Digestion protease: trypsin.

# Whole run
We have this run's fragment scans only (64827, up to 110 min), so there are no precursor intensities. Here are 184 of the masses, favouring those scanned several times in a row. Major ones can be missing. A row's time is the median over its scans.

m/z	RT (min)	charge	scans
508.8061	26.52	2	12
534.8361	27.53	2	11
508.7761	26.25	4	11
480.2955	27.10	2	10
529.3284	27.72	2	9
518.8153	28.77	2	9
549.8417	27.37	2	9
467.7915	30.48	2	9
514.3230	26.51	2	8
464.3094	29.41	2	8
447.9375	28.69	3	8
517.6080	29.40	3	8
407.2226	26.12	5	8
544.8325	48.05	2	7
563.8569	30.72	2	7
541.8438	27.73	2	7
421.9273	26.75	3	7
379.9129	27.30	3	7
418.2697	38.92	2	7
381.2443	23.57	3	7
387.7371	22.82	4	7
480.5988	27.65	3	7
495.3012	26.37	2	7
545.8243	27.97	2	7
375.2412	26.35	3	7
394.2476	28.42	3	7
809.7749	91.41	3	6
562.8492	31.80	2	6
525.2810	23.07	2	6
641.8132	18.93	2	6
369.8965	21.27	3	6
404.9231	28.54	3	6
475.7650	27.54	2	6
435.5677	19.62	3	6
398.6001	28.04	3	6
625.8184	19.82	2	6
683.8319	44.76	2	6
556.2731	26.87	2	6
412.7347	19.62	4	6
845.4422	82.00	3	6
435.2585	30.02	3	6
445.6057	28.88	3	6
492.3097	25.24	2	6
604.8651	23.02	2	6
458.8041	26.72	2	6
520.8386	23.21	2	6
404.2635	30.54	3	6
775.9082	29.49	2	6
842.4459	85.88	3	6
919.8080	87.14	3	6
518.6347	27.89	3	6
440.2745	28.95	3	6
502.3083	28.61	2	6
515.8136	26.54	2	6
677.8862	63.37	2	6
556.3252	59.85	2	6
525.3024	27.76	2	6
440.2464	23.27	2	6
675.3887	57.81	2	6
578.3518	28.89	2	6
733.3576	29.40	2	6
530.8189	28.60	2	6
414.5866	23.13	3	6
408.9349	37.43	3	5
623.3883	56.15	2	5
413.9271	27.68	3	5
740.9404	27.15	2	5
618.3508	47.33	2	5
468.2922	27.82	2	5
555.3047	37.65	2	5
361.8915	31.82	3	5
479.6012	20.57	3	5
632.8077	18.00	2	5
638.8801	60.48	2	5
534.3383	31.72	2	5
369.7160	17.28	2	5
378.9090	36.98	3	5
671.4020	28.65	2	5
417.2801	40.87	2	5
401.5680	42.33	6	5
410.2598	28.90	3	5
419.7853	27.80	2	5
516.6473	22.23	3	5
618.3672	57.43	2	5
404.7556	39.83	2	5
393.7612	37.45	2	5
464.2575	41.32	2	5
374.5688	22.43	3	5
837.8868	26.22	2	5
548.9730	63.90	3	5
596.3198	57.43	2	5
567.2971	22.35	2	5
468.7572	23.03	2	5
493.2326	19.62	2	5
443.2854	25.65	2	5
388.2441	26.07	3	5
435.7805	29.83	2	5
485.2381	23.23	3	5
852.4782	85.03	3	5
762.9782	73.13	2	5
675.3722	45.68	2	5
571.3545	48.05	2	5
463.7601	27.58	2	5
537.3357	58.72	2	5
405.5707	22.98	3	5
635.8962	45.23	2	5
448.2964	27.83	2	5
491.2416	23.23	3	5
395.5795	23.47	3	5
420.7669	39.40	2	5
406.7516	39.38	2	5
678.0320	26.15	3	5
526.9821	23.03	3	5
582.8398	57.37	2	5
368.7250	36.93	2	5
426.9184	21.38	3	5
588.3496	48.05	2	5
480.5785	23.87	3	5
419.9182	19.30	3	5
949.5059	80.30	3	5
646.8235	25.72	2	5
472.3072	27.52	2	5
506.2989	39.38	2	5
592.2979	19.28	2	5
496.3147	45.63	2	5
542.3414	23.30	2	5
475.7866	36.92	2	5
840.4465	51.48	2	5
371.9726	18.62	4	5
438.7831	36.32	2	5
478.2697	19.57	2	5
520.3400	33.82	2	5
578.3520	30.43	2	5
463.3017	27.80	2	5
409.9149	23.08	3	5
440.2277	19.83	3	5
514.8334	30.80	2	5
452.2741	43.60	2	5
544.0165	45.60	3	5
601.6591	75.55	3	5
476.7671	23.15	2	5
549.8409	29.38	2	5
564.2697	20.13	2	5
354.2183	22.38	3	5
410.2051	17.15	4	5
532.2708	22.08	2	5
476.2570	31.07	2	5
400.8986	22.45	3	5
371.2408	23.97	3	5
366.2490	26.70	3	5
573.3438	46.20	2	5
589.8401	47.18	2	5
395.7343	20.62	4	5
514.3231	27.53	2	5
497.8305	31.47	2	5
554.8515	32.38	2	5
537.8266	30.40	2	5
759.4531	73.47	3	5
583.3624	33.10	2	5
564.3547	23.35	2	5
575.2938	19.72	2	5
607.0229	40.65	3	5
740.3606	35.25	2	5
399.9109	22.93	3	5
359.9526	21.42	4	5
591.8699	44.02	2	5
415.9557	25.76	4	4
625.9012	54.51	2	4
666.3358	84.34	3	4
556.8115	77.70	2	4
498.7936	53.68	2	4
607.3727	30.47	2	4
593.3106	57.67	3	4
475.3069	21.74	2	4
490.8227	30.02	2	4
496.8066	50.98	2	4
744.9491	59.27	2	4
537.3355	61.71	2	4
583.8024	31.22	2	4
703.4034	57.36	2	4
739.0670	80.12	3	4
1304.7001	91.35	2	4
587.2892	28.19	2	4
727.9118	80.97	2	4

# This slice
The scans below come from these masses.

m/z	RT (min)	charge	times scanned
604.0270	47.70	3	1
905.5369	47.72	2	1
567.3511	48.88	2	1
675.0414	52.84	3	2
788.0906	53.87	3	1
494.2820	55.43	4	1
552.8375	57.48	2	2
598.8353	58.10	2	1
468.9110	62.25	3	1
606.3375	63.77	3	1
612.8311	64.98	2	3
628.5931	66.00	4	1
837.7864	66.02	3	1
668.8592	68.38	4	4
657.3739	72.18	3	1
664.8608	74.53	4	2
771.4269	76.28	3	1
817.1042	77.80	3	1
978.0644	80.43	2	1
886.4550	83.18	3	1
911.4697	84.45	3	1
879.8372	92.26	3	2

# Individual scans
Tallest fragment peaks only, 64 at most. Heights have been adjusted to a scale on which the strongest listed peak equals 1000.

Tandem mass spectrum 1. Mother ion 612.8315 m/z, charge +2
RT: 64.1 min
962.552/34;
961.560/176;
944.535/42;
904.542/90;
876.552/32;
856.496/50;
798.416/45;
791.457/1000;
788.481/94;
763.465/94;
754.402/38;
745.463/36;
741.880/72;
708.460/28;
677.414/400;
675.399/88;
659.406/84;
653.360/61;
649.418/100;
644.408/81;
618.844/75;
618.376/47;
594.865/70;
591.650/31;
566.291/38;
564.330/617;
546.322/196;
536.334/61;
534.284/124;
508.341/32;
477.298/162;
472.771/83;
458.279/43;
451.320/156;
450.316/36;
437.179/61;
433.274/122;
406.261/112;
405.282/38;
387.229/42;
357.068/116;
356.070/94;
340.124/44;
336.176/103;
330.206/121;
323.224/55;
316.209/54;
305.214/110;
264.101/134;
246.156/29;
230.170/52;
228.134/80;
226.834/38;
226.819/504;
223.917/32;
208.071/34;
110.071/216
Assignment: [TMTpro]-TASINLGMN
Match confidence: 0.99
Close rivals: none close
Assignments: 264.101 y2 | 406.261 b1 | 477.298 b2 | 564.330 b3 | 677.414 b4 | 791.457 b5 | 904.542 b6 | 961.560 b7 | 546.322 b3-H2O | 659.406 b4-H2O | 944.535 b7-NH3 | 536.334 a3 | 649.418 a4 | 763.465 a5 | 876.552 a6 | 228.134 int. IN | 305.214 whole tag

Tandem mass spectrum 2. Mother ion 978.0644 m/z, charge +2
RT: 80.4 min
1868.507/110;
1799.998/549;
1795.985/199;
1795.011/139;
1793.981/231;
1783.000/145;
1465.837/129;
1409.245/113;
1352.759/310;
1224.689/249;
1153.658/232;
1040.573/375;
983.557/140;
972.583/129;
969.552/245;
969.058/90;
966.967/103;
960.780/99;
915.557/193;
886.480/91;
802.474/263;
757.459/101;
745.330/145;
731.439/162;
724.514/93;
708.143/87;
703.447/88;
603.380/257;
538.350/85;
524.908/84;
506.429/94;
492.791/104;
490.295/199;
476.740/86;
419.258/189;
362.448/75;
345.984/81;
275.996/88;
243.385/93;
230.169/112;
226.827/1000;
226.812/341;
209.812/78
Assignment: [TMTpro]-NALQALGPEGGEIILR
Match confidence: 0.99
Close rivals: none close
Assignments: 757.459 y7 | 983.557 y9 | 1040.573 y10 | 1153.658 y11 | 1224.689 y12 | 1352.759 y13 | 1465.837 y14 | 419.258 b1 | 490.295 b2 | 603.380 b3 | 731.439 b4 | 802.474 b5 | 915.557 b6 | 972.583 b7 | 703.447 a4 | 969.058 p-H2O^2+ | 969.552 p-NH3^2+

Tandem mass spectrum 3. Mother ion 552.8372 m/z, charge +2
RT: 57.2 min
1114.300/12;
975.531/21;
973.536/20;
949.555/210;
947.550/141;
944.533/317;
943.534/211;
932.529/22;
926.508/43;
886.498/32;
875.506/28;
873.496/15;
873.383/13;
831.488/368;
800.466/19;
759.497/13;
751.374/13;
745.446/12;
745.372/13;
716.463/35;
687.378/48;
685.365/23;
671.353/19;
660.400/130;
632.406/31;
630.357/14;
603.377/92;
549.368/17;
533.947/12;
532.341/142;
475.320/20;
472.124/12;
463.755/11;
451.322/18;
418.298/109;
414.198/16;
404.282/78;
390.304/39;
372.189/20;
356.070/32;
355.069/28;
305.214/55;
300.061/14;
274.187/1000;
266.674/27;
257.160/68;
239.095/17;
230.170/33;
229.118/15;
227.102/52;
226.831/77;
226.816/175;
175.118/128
Assignment: [TMTpro]-IGGALDVR
Match confidence: 0.99
Close rivals: none close
Assignments: 175.118 y1 | 274.187 y2 | 630.357 y6 | 687.378 y7 | 418.298 b1 | 475.320 b2 | 532.341 b3 | 603.377 b4 | 716.463 b5 | 831.488 b6 | 257.160 y2-NH3 | 372.189 y3-NH3 | 390.304 a1 | 229.118 int. LD | 305.214 whole tag

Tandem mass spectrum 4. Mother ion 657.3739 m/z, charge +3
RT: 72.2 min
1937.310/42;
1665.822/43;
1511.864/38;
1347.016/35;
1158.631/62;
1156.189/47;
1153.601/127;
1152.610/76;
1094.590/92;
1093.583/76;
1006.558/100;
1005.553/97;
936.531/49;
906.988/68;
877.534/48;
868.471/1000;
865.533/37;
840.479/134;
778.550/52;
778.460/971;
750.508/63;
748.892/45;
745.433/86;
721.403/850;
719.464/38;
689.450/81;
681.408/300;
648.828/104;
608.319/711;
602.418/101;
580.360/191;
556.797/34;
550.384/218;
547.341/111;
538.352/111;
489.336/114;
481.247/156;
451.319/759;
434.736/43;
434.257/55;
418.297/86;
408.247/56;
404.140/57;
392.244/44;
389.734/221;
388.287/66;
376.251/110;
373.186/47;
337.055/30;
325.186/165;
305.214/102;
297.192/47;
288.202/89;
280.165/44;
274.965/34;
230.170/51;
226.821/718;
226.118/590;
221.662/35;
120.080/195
Assignment: [TMTpro]-STDIFPQVPTEK[TMTpro]
Match confidence: 0.99
Close rivals: none close
Assignments: 451.319 y1 | 580.360 y2 | 681.408 y3 | 778.460 y4 | 389.734 y4^2+ | 877.534 y5 | 392.244 b1 | 608.319 b3 | 721.403 b4 | 868.471 b5 | 1093.583 b7 | 840.479 a5 | 226.118 int. PQ | 325.186 int. PQV | 373.186 int. FPQ | 120.080 imm F | 305.214 whole tag | 1094.590 b7 isotope

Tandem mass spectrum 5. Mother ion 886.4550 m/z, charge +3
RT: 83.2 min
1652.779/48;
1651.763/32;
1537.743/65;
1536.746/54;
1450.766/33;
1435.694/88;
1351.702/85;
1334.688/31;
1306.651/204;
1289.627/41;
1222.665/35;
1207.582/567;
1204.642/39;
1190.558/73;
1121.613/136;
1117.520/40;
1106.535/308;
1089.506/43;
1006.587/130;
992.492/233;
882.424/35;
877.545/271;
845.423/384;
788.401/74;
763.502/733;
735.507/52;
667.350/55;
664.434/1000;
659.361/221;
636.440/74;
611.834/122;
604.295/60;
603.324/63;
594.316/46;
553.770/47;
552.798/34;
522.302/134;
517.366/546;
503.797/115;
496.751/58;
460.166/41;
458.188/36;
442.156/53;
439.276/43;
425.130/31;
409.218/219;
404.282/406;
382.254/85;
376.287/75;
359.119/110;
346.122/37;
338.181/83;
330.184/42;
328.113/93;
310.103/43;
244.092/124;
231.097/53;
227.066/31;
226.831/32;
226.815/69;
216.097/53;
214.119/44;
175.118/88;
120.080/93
Assignment: [TMTpro]-VLFVNEDTEVTNFGEHLAYR
Match confidence: 0.99
Close rivals: none close
Assignments: 175.118 y1 | 338.181 y2 | 409.218 y3 | 522.302 y4 | 659.361 y5 | 330.184 y5^2+ | 788.401 y6 | 845.423 y7 | 992.492 y8 | 496.751 y8^2+ | 1106.535 y9 | 553.770 y9^2+ | 1207.582 y10 | 604.295 y10^2+ | 1306.651 y11 | 1435.694 y12 | 1536.746 y13 | 1651.763 y14 | 404.282 b1 | 517.366 b2 | 664.434 b3 | 763.502 b4 | 877.545 b5 | 1006.587 b6 | 1121.613 b7 | 1222.665 b8 | 1351.702 b9 | 1450.766 b10 | 1089.506 y9-NH3 | 1190.558 y10-NH3 | 1289.627 y11-NH3 | 1204.642 b8-H2O | 1334.688 b9-NH3 | 376.287 a1 | 636.440 a3 | 735.507 a4 | 214.119 int. VN | 216.097 int. TN | 231.097 int. TE | 244.092 int. NE | 328.113 int. EDT-H2O | 346.122 int. EDT | 359.119 int. NED | 458.188 int. VNED | 460.166 int. NEDT | 120.080 imm F | 1537.743 y13 isotope | 1652.779 y14 isotope

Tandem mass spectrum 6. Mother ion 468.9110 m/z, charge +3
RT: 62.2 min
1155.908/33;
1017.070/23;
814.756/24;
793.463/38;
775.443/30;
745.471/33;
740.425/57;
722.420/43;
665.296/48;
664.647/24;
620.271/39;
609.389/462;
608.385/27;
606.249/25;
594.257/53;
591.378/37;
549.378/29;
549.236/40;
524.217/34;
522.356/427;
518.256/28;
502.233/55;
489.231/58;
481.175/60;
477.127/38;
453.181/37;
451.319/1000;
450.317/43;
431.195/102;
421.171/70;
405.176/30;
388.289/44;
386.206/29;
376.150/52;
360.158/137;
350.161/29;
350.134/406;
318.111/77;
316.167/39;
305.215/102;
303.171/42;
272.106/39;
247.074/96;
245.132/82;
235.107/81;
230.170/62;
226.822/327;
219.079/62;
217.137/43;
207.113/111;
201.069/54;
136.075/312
Assignment: YADMLAMSAK[TMTpro]
Match confidence: 0.99
Close rivals: none close
Assignments: 451.319 y1 | 522.356 y2 | 609.389 y3 | 740.425 y4 | 235.107 b2 | 350.134 b3 | 481.175 b4 | 594.257 b5 | 665.296 b6 | 591.378 y3-H2O | 722.420 y4-H2O | 207.113 a2 | 453.181 a4 | 201.069 int. MS-H2O | 217.137 int. ML-CO | 219.079 int. MS | 245.132 int. ML | 247.074 int. DM | 316.167 int. MLA | 318.111 int. ADM | 360.158 int. DML | 431.195 int. ADML | 136.075 imm Y | 305.215 whole tag

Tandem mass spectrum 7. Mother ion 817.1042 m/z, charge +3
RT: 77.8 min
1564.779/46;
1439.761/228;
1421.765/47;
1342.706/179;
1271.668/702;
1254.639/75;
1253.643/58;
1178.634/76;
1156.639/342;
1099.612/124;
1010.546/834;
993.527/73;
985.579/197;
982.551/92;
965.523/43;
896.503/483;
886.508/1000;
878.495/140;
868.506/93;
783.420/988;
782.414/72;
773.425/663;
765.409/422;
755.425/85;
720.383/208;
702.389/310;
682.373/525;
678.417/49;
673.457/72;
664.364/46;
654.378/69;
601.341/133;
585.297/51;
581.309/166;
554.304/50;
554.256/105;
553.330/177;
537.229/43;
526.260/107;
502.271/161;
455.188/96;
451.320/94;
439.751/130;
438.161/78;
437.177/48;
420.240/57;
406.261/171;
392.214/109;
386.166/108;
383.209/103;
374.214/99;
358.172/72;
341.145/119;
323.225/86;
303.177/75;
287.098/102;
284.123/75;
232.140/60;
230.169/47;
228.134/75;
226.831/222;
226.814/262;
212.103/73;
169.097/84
Assignment: [TMTpro]-TFETINPAN[Deamidated]GNVLATVQAAGR
Match confidence: 0.99
Close rivals: none close
Assignments: 232.140 y2 | 303.177 y3 | 374.214 y4 | 502.271 y5 | 601.341 y6 | 702.389 y7 | 773.425 y8 | 886.508 y9 | 985.579 y10 | 1099.612 y11 | 1156.639 y12 | 1271.668 y13 | 1342.706 y14 | 1439.761 y15 | 720.383 y15^2+ | 406.261 b1 | 553.330 b2 | 682.373 b3 | 783.420 b4 | 896.503 b5 | 1010.546 b6 | 1178.634 b8 | 868.506 y9-H2O | 1254.639 y13-NH3 | 664.364 b3-H2O | 765.409 b4-H2O | 878.495 b5-H2O | 993.527 b6-NH3 | 654.378 a3 | 755.425 a4 | 982.551 a6 | 169.097 int. PA | 212.103 int. NP | 228.134 int. IN | 284.123 int. PAN[Deamidated] | 287.098 int. N[Deamidated]GN | 341.145 int. PAN[Deamidated]G | 386.166 int. N[Deamidated]GNV | 455.188 int. PAN[Deamidated]GN | 554.256 int. PAN[Deamidated]GNV

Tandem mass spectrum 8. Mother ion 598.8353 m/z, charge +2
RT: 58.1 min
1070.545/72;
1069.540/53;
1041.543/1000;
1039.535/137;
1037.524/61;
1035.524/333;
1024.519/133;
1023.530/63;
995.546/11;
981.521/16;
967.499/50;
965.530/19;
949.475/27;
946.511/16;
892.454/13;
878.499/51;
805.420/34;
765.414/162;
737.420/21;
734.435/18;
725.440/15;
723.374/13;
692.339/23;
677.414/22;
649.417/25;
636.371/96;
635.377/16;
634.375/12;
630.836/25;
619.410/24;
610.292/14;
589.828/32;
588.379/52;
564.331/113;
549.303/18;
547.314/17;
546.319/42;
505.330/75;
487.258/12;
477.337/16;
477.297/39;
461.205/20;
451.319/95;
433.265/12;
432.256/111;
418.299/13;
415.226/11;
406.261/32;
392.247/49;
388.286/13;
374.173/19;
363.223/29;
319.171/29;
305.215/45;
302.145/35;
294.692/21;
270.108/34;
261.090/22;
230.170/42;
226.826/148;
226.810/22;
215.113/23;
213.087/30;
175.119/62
Assignment: [TMTpro]-SIMELSGR
Match confidence: 0.99
Close rivals: none close
Assignments: 175.119 y1 | 319.171 y3 | 432.256 y4 | 692.339 y6 | 805.420 y7 | 392.247 b1 | 505.330 b2 | 636.371 b3 | 765.414 b4 | 878.499 b5 | 965.530 b6 | 215.113 y2-NH3 | 302.145 y3-NH3 | 415.226 y4-NH3 | 477.337 a2 | 737.420 a4 | 589.828 p-H2O^2+ | 374.173 int. IME | 461.205 int. MELS | 487.258 int. IMEL | 305.215 whole tag

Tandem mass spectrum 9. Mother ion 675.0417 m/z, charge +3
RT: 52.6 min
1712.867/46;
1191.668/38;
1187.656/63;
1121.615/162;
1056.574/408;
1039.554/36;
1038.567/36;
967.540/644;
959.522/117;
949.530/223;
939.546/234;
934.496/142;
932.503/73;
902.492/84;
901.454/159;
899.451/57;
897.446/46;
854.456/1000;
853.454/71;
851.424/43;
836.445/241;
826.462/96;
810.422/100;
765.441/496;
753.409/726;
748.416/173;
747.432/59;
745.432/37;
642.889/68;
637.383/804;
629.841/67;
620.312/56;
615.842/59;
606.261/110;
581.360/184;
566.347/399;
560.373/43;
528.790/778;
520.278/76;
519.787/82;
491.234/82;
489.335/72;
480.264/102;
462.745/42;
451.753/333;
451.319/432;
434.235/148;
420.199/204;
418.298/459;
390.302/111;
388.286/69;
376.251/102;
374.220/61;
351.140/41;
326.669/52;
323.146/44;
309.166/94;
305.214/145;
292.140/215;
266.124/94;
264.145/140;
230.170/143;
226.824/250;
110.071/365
Assignment: [TMTpro]-IYGDTIPGHQADK[TMTpro]
Match confidence: 0.99
Close rivals: none close
Assignments: 451.319 y1 | 566.347 y2 | 637.383 y3 | 765.441 y4 | 902.492 y5 | 451.753 y5^2+ | 959.522 y6 | 480.264 y6^2+ | 1056.574 y7 | 528.790 y7^2+ | 418.298 b1 | 581.360 b2 | 753.409 b4 | 854.456 b5 | 967.540 b6 | 1121.615 b8 | 629.841 b9^2+ | 747.432 y4-H2O | 748.416 y4-NH3 | 374.220 y4-H2O^2+ | 1038.567 y7-H2O | 1039.554 y7-NH3 | 519.787 y7-H2O^2+ | 520.278 y7-NH3^2+ | 836.445 b5-H2O | 949.530 b6-H2O | 390.302 a1 | 826.462 a5 | 939.546 a6 | 266.124 int. HQ | 292.140 int. PGH | 323.146 int. GHQ | 420.199 int. PGHQ | 491.234 int. PGHQA | 606.261 int. PGHQAD | 110.071 imm H | 305.214 whole tag

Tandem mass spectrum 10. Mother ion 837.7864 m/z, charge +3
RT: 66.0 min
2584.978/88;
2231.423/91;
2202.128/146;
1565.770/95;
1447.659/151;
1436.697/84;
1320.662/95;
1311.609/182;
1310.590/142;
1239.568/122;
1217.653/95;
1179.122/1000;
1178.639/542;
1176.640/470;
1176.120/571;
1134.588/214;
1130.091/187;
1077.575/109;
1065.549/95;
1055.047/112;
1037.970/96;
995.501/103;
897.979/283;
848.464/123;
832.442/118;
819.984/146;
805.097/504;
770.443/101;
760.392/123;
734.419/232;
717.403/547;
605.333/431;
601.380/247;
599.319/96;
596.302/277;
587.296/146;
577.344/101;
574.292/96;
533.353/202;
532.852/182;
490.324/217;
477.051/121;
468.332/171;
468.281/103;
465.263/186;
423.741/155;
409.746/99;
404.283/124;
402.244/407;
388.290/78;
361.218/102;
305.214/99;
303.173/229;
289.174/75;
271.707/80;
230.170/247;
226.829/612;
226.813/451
Assignment: [TMTpro]-VK[TMTpro]VEHADEYDLWGSRV
Match confidence: 0.99
Close rivals: none close
Assignments: 361.218 y3 | 717.403 y6 | 832.442 y7 | 995.501 y8 | 1239.568 y10 | 1310.590 y11 | 1447.659 y12 | 404.283 b1 | 468.332 b3^2+ | 532.852 b4^2+ | 601.380 b5^2+ | 897.979 b10^2+ | 587.296 y5-NH3 | 305.214 whole tag | 533.353 b4^2+ isotope
Probable second peptide in the scan: [TMTpro]-K[TMTpro]IEVSETGSVLSVGDGVAR, charge 3, m/z 837.81; its peaks: 402.244 y4 | 574.292 y6 | 760.392 y8 | 1217.653 y13

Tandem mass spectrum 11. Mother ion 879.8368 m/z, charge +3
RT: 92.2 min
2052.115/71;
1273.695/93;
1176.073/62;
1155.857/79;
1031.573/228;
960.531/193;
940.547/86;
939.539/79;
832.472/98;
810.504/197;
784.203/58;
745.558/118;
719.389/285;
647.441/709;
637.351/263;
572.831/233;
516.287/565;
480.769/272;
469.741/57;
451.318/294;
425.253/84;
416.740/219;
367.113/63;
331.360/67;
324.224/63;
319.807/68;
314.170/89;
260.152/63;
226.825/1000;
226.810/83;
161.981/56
Assignment: [TMTpro]-EGIDLQALELALQEYPVK[TMTpro]
Match confidence: 0.99
Close rivals: none close
Assignments: 451.318 y1 | 647.441 y3 | 324.224 y3^2+ | 810.504 y4 | 939.539 y5 | 719.389 b4 | 832.472 b5 | 960.531 b6 | 1031.573 b7 | 1273.695 b9 | 314.170 int. ALE | 940.547 y5 isotope

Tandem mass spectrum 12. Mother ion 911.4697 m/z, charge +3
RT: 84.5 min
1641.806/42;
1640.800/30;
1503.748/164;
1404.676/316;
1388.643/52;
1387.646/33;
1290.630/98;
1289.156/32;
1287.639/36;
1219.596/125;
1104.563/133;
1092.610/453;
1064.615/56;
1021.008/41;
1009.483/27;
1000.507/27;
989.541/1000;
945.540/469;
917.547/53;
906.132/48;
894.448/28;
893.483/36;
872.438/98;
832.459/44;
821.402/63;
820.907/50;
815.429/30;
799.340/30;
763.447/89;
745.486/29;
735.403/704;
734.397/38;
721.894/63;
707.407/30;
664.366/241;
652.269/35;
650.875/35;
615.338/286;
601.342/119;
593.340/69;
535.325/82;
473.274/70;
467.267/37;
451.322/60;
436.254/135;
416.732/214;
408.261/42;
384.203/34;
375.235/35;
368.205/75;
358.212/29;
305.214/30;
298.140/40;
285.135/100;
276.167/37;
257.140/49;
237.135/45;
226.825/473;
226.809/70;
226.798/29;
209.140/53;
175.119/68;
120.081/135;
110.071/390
Assignment: [TMTpro]-MVQ[Deamidated]APIFHVNADDPEAVAFVTR
Match confidence: 0.99
Close rivals: none close
Assignments: 175.119 y1 | 276.167 y2 | 375.235 y3 | 593.340 y5 | 763.447 y7 | 989.541 y9 | 1104.563 y10 | 1219.596 y11 | 1290.630 y12 | 1404.676 y13 | 1503.748 y14 | 1640.800 y15 | 820.907 y15^2+ | 894.448 y16^2+ | 436.254 b1 | 535.325 b2 | 664.366 b3 | 735.403 b4 | 832.459 b5 | 945.540 b6 | 1092.610 b7 | 615.338 b8^2+ | 721.894 b10^2+ | 872.438 b13^2+ | 1021.008 b16^2+ | 358.212 y3-NH3 | 1387.646 y13-NH3 | 815.429 b5-NH3 | 408.261 a1 | 707.407 a4 | 917.547 a6 | 1064.615 a7 | 209.140 int. HV-CO | 237.135 int. HV | 257.140 int. FH-CO | 285.135 int. FH | 298.140 int. Q[Deamidated]AP | 384.203 int. FHV | 110.071 imm H | 120.081 imm F | 305.214 whole tag | 821.402 y15^2+ isotope | 1388.643 y13-NH3 isotope | 1641.806 y15 isotope

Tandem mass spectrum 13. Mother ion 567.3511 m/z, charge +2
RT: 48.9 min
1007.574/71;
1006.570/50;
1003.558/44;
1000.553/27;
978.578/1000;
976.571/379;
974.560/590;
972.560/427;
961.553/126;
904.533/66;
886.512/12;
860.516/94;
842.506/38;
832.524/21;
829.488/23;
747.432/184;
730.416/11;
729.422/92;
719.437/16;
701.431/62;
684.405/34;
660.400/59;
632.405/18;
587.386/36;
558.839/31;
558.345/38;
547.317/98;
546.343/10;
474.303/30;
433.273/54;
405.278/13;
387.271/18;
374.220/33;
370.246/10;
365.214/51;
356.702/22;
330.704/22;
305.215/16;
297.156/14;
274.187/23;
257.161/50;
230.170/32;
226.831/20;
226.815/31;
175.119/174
Assignment: [TMTpro]-QNLSIVR
Match confidence: 0.50
Close rivals: [TMTpro]-QNISLVR (confidence 0.50)
Assignments (best match): 175.119 y1 | 274.187 y2 | 387.271 y3 | 474.303 y4 | 587.386 y5 | 701.431 y6 | 433.273 b1 | 547.317 b2 | 660.400 b3 | 747.432 b4 | 860.516 b5 | 257.161 y2-NH3 | 370.246 y3-NH3 | 684.405 y6-NH3 | 729.422 b4-H2O | 842.506 b5-H2O | 405.278 a1 | 632.405 a3 | 719.437 a4 | 832.524 a5 | 558.345 p-H2O^2+ | 558.839 p-NH3^2+ | 305.215 whole tag

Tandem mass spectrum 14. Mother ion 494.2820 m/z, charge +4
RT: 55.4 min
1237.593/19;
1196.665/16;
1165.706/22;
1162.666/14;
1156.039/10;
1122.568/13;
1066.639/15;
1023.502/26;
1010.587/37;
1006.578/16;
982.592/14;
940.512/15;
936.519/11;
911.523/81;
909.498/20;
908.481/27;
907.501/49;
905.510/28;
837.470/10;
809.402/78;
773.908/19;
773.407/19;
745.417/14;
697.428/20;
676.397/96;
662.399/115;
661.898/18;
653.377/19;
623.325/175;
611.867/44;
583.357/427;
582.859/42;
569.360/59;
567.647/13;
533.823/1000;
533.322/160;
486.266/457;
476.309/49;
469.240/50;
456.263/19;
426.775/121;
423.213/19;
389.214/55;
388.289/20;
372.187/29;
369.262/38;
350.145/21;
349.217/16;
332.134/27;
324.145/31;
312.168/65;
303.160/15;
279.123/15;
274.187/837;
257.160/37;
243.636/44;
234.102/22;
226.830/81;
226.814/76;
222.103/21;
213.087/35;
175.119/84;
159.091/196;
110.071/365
Assignment: [TMTpro]-K[TMTpro]DVDVWHPDVR
Match confidence: 0.99
Close rivals: none close
Assignments: 175.119 y1 | 274.187 y2 | 389.214 y3 | 486.266 y4 | 243.636 y4^2+ | 623.325 y5 | 312.168 y5^2+ | 809.402 y6 | 908.481 y7 | 1023.502 y8 | 1122.568 y9 | 1237.593 y10 | 369.262 b1^2+ | 426.775 b2^2+ | 476.309 b3^2+ | 1066.639 b4 | 533.823 b4^2+ | 1165.706 b5 | 583.357 b5^2+ | 676.397 b6^2+ | 567.647 b9^3+ | 257.160 y2-NH3 | 372.187 y3-NH3 | 469.240 y4-NH3 | 303.160 y5-H2O^2+ | 213.087 int. PD | 324.145 int. WH | 350.145 int. HPD | 423.213 int. VWH | 110.071 imm H | 159.091 imm W

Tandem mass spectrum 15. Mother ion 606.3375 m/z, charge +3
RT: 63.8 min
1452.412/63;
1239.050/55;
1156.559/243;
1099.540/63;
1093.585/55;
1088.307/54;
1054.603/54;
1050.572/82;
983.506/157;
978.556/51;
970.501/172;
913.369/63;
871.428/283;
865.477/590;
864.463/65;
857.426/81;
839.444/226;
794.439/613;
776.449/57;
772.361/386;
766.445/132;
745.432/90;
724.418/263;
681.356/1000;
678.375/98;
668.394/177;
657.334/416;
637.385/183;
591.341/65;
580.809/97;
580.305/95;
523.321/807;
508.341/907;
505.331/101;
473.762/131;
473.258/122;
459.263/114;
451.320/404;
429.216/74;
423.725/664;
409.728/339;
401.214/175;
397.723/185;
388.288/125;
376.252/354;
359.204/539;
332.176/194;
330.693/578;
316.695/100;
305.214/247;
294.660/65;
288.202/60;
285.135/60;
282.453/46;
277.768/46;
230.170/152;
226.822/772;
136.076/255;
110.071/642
Assignment: [TMTpro]-MSTGLALDSEGK[TMTpro]
Match confidence: 0.99
Close rivals: none close
Assignments: 451.320 y1 | 508.341 y2 | 637.385 y3 | 724.418 y4 | 839.444 y5 | 681.356 b4 | 794.439 b5 | 865.477 b6 | 978.556 b7 | 1093.585 b8 | 766.445 a5 | 305.214 whole tag
Probable second peptide in the scan: [TMTpro]-AFHGEVVDYATFR, charge 3, m/z 605.98; its peaks: 523.321 b2 | 657.334 y5 | 772.361 y6 | 871.428 y7 | 970.501 y8 | 1099.540 y9 | 1156.559 y10

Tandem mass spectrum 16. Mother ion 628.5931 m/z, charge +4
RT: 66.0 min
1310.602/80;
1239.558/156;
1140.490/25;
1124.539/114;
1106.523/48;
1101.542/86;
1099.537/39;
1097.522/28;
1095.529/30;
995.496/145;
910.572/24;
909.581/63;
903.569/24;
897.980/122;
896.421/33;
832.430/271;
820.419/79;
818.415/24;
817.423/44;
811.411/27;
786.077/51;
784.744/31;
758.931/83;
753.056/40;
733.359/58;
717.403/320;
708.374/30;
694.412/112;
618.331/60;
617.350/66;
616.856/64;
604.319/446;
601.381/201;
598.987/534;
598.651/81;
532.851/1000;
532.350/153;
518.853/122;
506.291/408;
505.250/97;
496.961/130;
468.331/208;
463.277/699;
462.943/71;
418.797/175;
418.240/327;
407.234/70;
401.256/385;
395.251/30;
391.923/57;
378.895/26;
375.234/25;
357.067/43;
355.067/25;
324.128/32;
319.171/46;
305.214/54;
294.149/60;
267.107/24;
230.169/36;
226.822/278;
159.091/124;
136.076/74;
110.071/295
Same neutral mass as scan 10, in a different charge state and at about the same time. Recurring here: that scan's b4^2+, b5^2+, b10^2+, y6, y7, y8, y10 and y11.
Assignment: [TMTpro]-VK[TMTpro]VEHADEYDLWGSRV
Match confidence: 0.99
Close rivals: none close
Assignments: 418.240 y4 | 604.319 y5 | 717.403 y6 | 832.430 y7 | 995.496 y8 | 1124.539 y9 | 1239.558 y10 | 1310.602 y11 | 418.797 b2^2+ | 468.331 b3^2+ | 532.851 b4^2+ | 601.381 b5^2+ | 401.256 b5^3+ | 694.412 b7^2+ | 463.277 b7^3+ | 758.931 b8^2+ | 506.291 b8^3+ | 897.980 b10^2+ | 598.987 b10^3+ | 294.149 y5-NH3^2+ | 1106.523 y9-H2O | 267.107 int. EH | 324.128 int. HAD | 110.071 imm H | 136.076 imm Y | 159.091 imm W | 305.214 whole tag

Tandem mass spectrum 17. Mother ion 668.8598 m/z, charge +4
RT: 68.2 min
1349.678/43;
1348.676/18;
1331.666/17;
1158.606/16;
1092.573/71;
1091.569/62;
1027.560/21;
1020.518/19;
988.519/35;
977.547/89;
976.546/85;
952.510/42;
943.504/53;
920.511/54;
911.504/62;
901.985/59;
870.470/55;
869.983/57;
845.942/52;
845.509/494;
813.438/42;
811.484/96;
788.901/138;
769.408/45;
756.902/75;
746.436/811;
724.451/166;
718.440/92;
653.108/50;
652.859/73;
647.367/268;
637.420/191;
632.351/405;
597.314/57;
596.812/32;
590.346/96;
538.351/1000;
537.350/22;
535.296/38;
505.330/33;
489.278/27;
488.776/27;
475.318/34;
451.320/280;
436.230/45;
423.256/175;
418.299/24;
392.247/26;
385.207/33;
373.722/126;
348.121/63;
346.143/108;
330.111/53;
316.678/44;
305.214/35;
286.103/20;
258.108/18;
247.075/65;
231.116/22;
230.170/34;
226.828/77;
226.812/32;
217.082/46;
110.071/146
Assignment: [TMTpro]-SIQPAM[Oxidation]LRDDEILTHPVFNR
Match confidence: 0.90
Close rivals: none close
Assignments: 436.230 y3 | 535.296 y4 | 632.351 y5 | 316.678 y5^2+ | 769.408 y6 | 385.207 y6^2+ | 1020.518 y17^2+ | 392.247 b1 | 505.330 b2 | 788.901 b11^2+ | 901.985 b13^2+ | 952.510 b14^2+ | 988.519 y17-CH4SO^2+ | 943.504 b14-H2O^2+ | 652.859 p-CH4SO^4+ | 110.071 imm H | 305.214 whole tag | 653.108 p-CH4SO^4+ isotope
Probable second peptide in the scan: [TMTpro]-GLDGVVMDTSSVSK[TMTpro], charge 3, m/z 668.37; its peaks: 451.320 y1 | 475.318 b2 | 538.351 y2 | 590.346 b3 | 637.420 y3 | 647.367 b4 | 724.451 y4 | 746.436 b5 | 811.484 y5 | 845.509 b6 | 976.546 b7 | 1027.560 y7 | 1091.569 b8 | 1158.606 y8

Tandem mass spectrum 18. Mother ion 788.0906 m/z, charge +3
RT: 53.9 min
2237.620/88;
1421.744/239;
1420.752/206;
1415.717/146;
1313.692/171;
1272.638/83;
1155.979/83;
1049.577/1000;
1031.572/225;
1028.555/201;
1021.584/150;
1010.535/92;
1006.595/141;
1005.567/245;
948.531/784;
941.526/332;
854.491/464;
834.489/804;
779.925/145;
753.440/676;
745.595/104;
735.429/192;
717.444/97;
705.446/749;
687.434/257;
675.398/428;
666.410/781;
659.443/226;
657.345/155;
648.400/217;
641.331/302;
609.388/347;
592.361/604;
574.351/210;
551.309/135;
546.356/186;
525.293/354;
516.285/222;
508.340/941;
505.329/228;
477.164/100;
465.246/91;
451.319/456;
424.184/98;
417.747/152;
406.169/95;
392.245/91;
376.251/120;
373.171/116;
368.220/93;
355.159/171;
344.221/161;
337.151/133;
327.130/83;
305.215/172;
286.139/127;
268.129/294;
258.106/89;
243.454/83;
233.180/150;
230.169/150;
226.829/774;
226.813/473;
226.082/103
Assignment: [TMTpro]-SLSIENTPSTSSTSGTGK[TMTpro]
Match confidence: 0.99
Close rivals: none close
Assignments: 451.319 y1 | 508.340 y2 | 609.388 y3 | 666.410 y4 | 753.440 y5 | 854.491 y6 | 941.526 y7 | 1028.555 y8 | 1313.692 y11 | 657.345 y11^2+ | 392.245 b1 | 505.329 b2 | 592.361 b3 | 705.446 b4 | 834.489 b5 | 948.531 b6 | 1049.577 b7 | 1421.744 b11 | 648.400 y4-H2O | 735.429 y5-H2O | 368.220 y5-H2O^2+ | 1010.535 y8-H2O | 574.351 b3-H2O | 687.434 b4-H2O | 1031.572 b7-H2O | 1021.584 a7 | 268.129 int. TPS-H2O | 286.139 int. TPS | 373.171 int. PSTS | 305.215 whole tag

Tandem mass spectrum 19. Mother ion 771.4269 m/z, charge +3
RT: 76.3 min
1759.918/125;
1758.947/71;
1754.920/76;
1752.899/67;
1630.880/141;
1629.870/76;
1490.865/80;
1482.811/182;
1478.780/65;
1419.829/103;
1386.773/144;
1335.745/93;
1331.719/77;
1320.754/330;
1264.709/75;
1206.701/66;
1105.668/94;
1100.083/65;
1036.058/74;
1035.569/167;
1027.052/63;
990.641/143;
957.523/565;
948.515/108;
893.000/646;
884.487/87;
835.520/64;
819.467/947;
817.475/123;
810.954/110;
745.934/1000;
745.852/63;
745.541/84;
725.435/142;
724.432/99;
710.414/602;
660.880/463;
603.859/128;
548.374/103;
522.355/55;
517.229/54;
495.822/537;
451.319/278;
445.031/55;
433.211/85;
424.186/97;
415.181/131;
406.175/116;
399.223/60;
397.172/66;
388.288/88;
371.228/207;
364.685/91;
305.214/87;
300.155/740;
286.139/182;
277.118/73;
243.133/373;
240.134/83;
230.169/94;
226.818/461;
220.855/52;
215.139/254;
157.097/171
Assignment: none found

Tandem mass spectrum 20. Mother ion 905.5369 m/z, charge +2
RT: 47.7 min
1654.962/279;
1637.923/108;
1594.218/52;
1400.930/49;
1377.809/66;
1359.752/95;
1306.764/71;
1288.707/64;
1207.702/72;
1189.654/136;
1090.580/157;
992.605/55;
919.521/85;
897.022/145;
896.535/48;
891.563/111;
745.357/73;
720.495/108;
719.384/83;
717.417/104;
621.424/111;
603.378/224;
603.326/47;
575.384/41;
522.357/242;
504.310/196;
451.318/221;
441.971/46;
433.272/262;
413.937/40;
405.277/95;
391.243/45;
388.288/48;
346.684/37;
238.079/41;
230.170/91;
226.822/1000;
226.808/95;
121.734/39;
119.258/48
Assignment: [TMTpro]-QAVNTTGNVVAK[TMTpro]
Match confidence: 0.99
Close rivals: none close
Assignments: 451.318 y1 | 522.357 y2 | 621.424 y3 | 720.495 y4 | 891.563 y6 | 992.605 y7 | 1207.702 y9 | 1306.764 y10 | 1377.809 y11 | 433.272 b1 | 504.310 b2 | 603.378 b3 | 717.417 b4 | 919.521 b6 | 1090.580 b8 | 1189.654 b9 | 1288.707 b10 | 1359.752 b11 | 405.277 a1 | 575.384 a3 | 896.535 p-H2O^2+ | 897.022 p-NH3^2+

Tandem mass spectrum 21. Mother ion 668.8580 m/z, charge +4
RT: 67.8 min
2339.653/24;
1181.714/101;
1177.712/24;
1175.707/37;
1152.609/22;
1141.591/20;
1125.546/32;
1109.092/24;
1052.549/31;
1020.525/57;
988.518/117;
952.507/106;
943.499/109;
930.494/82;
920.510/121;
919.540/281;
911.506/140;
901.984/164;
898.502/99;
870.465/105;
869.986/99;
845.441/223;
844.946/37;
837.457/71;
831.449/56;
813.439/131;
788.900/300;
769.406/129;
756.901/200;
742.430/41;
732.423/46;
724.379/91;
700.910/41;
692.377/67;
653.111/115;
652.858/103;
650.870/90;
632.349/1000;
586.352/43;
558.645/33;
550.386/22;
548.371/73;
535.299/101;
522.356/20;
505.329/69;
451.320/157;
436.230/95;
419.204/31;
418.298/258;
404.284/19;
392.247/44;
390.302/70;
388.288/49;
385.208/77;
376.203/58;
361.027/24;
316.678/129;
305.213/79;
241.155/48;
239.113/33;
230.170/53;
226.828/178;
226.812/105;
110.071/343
The same precursor as scan 17 and at about the same time. The peaks in common include scan 17's b14^2+, y3, y4, y5, y5^2+, y6, y6^2+ and y17^2+.
Assignment: [TMTpro]-SIQPAM[Oxidation]LRDDEILTHPVFNR
Match confidence: 0.99
Close rivals: none close
Assignments: 436.230 y3 | 535.299 y4 | 632.349 y5 | 316.678 y5^2+ | 769.406 y6 | 385.208 y6^2+ | 1020.525 y17^2+ | 392.247 b1 | 505.329 b2 | 724.379 b10^2+ | 788.900 b11^2+ | 845.441 b12^2+ | 901.984 b13^2+ | 952.507 b14^2+ | 419.204 y3-NH3 | 988.518 y17-CH4SO^2+ | 930.494 b6-H2O | 943.499 b14-H2O^2+ | 652.858 p-CH4SO^4+ | 239.113 int. TH | 110.071 imm H | 305.213 whole tag | 653.111 p-CH4SO^4+ isotope

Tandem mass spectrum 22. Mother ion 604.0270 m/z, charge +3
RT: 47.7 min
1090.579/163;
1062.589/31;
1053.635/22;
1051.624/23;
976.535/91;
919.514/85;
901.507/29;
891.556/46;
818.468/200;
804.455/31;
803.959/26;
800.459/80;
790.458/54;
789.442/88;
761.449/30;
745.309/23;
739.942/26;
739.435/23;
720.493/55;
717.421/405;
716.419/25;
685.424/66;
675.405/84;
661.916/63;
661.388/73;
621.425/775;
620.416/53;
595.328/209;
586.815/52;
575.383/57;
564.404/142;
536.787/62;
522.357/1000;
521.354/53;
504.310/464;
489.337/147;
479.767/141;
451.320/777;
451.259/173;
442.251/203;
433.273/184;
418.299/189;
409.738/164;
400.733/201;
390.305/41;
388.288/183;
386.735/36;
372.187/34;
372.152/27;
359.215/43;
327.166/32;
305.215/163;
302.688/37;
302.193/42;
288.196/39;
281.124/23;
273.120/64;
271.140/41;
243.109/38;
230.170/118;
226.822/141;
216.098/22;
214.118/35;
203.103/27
Same neutral mass as scan 20, in a different charge state and at about the same time. Recurring here: that scan's b4, b6, b8, y1, y2, y3, y4 and y6.
Assignment: [TMTpro]-QAVNTTGNVVAK[TMTpro]
Match confidence: 0.99
Close rivals: none close
Assignments: 451.320 y1 | 522.357 y2 | 621.425 y3 | 720.493 y4 | 891.556 y6 | 433.273 b1 | 504.310 b2 | 717.421 b4 | 818.468 b5 | 919.514 b6 | 976.535 b7 | 1090.579 b8 | 800.459 b5-H2O | 901.507 b6-H2O | 575.383 a3 | 1062.589 a8 | 203.103 int. TT | 214.118 int. VN | 216.098 int. NT | 271.140 int. GNV | 273.120 int. TGN | 372.187 int. TGNV | 305.215 whole tag

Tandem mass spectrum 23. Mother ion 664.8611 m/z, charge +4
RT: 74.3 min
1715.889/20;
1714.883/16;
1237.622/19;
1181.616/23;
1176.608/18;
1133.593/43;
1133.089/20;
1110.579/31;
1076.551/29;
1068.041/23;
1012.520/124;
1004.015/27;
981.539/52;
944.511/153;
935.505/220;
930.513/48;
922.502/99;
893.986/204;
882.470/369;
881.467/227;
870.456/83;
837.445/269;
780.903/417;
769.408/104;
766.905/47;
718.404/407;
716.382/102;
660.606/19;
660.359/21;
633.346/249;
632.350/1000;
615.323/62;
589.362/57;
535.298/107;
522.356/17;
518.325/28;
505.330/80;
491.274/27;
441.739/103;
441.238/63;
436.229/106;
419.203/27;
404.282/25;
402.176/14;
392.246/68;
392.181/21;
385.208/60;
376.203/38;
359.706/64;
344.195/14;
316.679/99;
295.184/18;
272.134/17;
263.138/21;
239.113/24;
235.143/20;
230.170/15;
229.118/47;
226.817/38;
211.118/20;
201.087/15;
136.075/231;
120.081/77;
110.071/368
Relative to scan 21, the neutral mass is about 15.99 Da lighter. Recurring here: that scan's b1, b2, y3, y4, y5, y5^2+, y6 and y6^2+. Shifted by that mass, divided by the ion's charge: scan 21's b10^2+ to 716.382, b11^2+ to 780.903, b12^2+ to 837.445, b13^2+ to 893.986, b14^2+ to 944.511.
Assignment: [TMTpro]-SIQPAMLRDDEILTHPVFNR
Match confidence: 0.99
Close rivals: none close
Assignments: 436.229 y3 | 535.298 y4 | 632.350 y5 | 316.679 y5^2+ | 769.408 y6 | 385.208 y6^2+ | 870.456 y7 | 1012.520 y17^2+ | 1076.551 y18^2+ | 1133.089 y19^2+ | 392.246 b1 | 505.330 b2 | 716.382 b10^2+ | 780.903 b11^2+ | 837.445 b12^2+ | 893.986 b13^2+ | 944.511 b14^2+ | 272.134 y2-NH3 | 419.203 y3-NH3 | 615.323 y5-NH3 | 1004.015 y17-NH3^2+ | 1068.041 y18-NH3^2+ | 935.505 b14-H2O^2+ | 660.359 p-H2O^4+ | 660.606 p-NH3^4+ | 211.118 int. TH-CO | 239.113 int. TH | 344.195 int. PVF | 110.071 imm H | 120.081 imm F | 1133.593 y19^2+ isotope

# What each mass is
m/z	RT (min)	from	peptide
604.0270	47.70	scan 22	[TMTpro]-QAVNTTGNVVAK[TMTpro]
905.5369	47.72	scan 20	[TMTpro]-QAVNTTGNVVAK[TMTpro]
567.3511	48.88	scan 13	[TMTpro]-QNLSIVR (I or L uncertain)
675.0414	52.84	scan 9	[TMTpro]-IYGDTIPGHQADK[TMTpro]
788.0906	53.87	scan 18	[TMTpro]-SLSIENTPSTSSTSGTGK[TMTpro]
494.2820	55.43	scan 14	[TMTpro]-K[TMTpro]DVDVWHPDVR
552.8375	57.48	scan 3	[TMTpro]-IGGALDVR
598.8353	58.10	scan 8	[TMTpro]-SIMELSGR
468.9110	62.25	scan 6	YADMLAMSAK[TMTpro]
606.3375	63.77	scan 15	[TMTpro]-MSTGLALDSEGK[TMTpro]
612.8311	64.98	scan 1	[TMTpro]-TASINLGMN
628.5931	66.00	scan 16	[TMTpro]-VK[TMTpro]VEHADEYDLWGSRV
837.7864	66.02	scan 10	[TMTpro]-VK[TMTpro]VEHADEYDLWGSRV
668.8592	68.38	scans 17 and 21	[TMTpro]-SIQPAM[Oxidation]LRDDEILTHPVFNR
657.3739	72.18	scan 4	[TMTpro]-STDIFPQVPTEK[TMTpro]
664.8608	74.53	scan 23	[TMTpro]-SIQPAMLRDDEILTHPVFNR
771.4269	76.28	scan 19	unknown
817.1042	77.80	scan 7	[TMTpro]-TFETINPAN[Deamidated]GNVLATVQAAGR
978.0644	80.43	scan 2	[TMTpro]-NALQALGPEGGEIILR
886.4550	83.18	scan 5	[TMTpro]-VLFVNEDTEVTNFGEHLAYR
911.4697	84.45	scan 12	[TMTpro]-MVQ[Deamidated]APIFHVNADDPEAVAFVTR
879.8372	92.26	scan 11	[TMTpro]-EGIDLQALELALQEYPVK[TMTpro]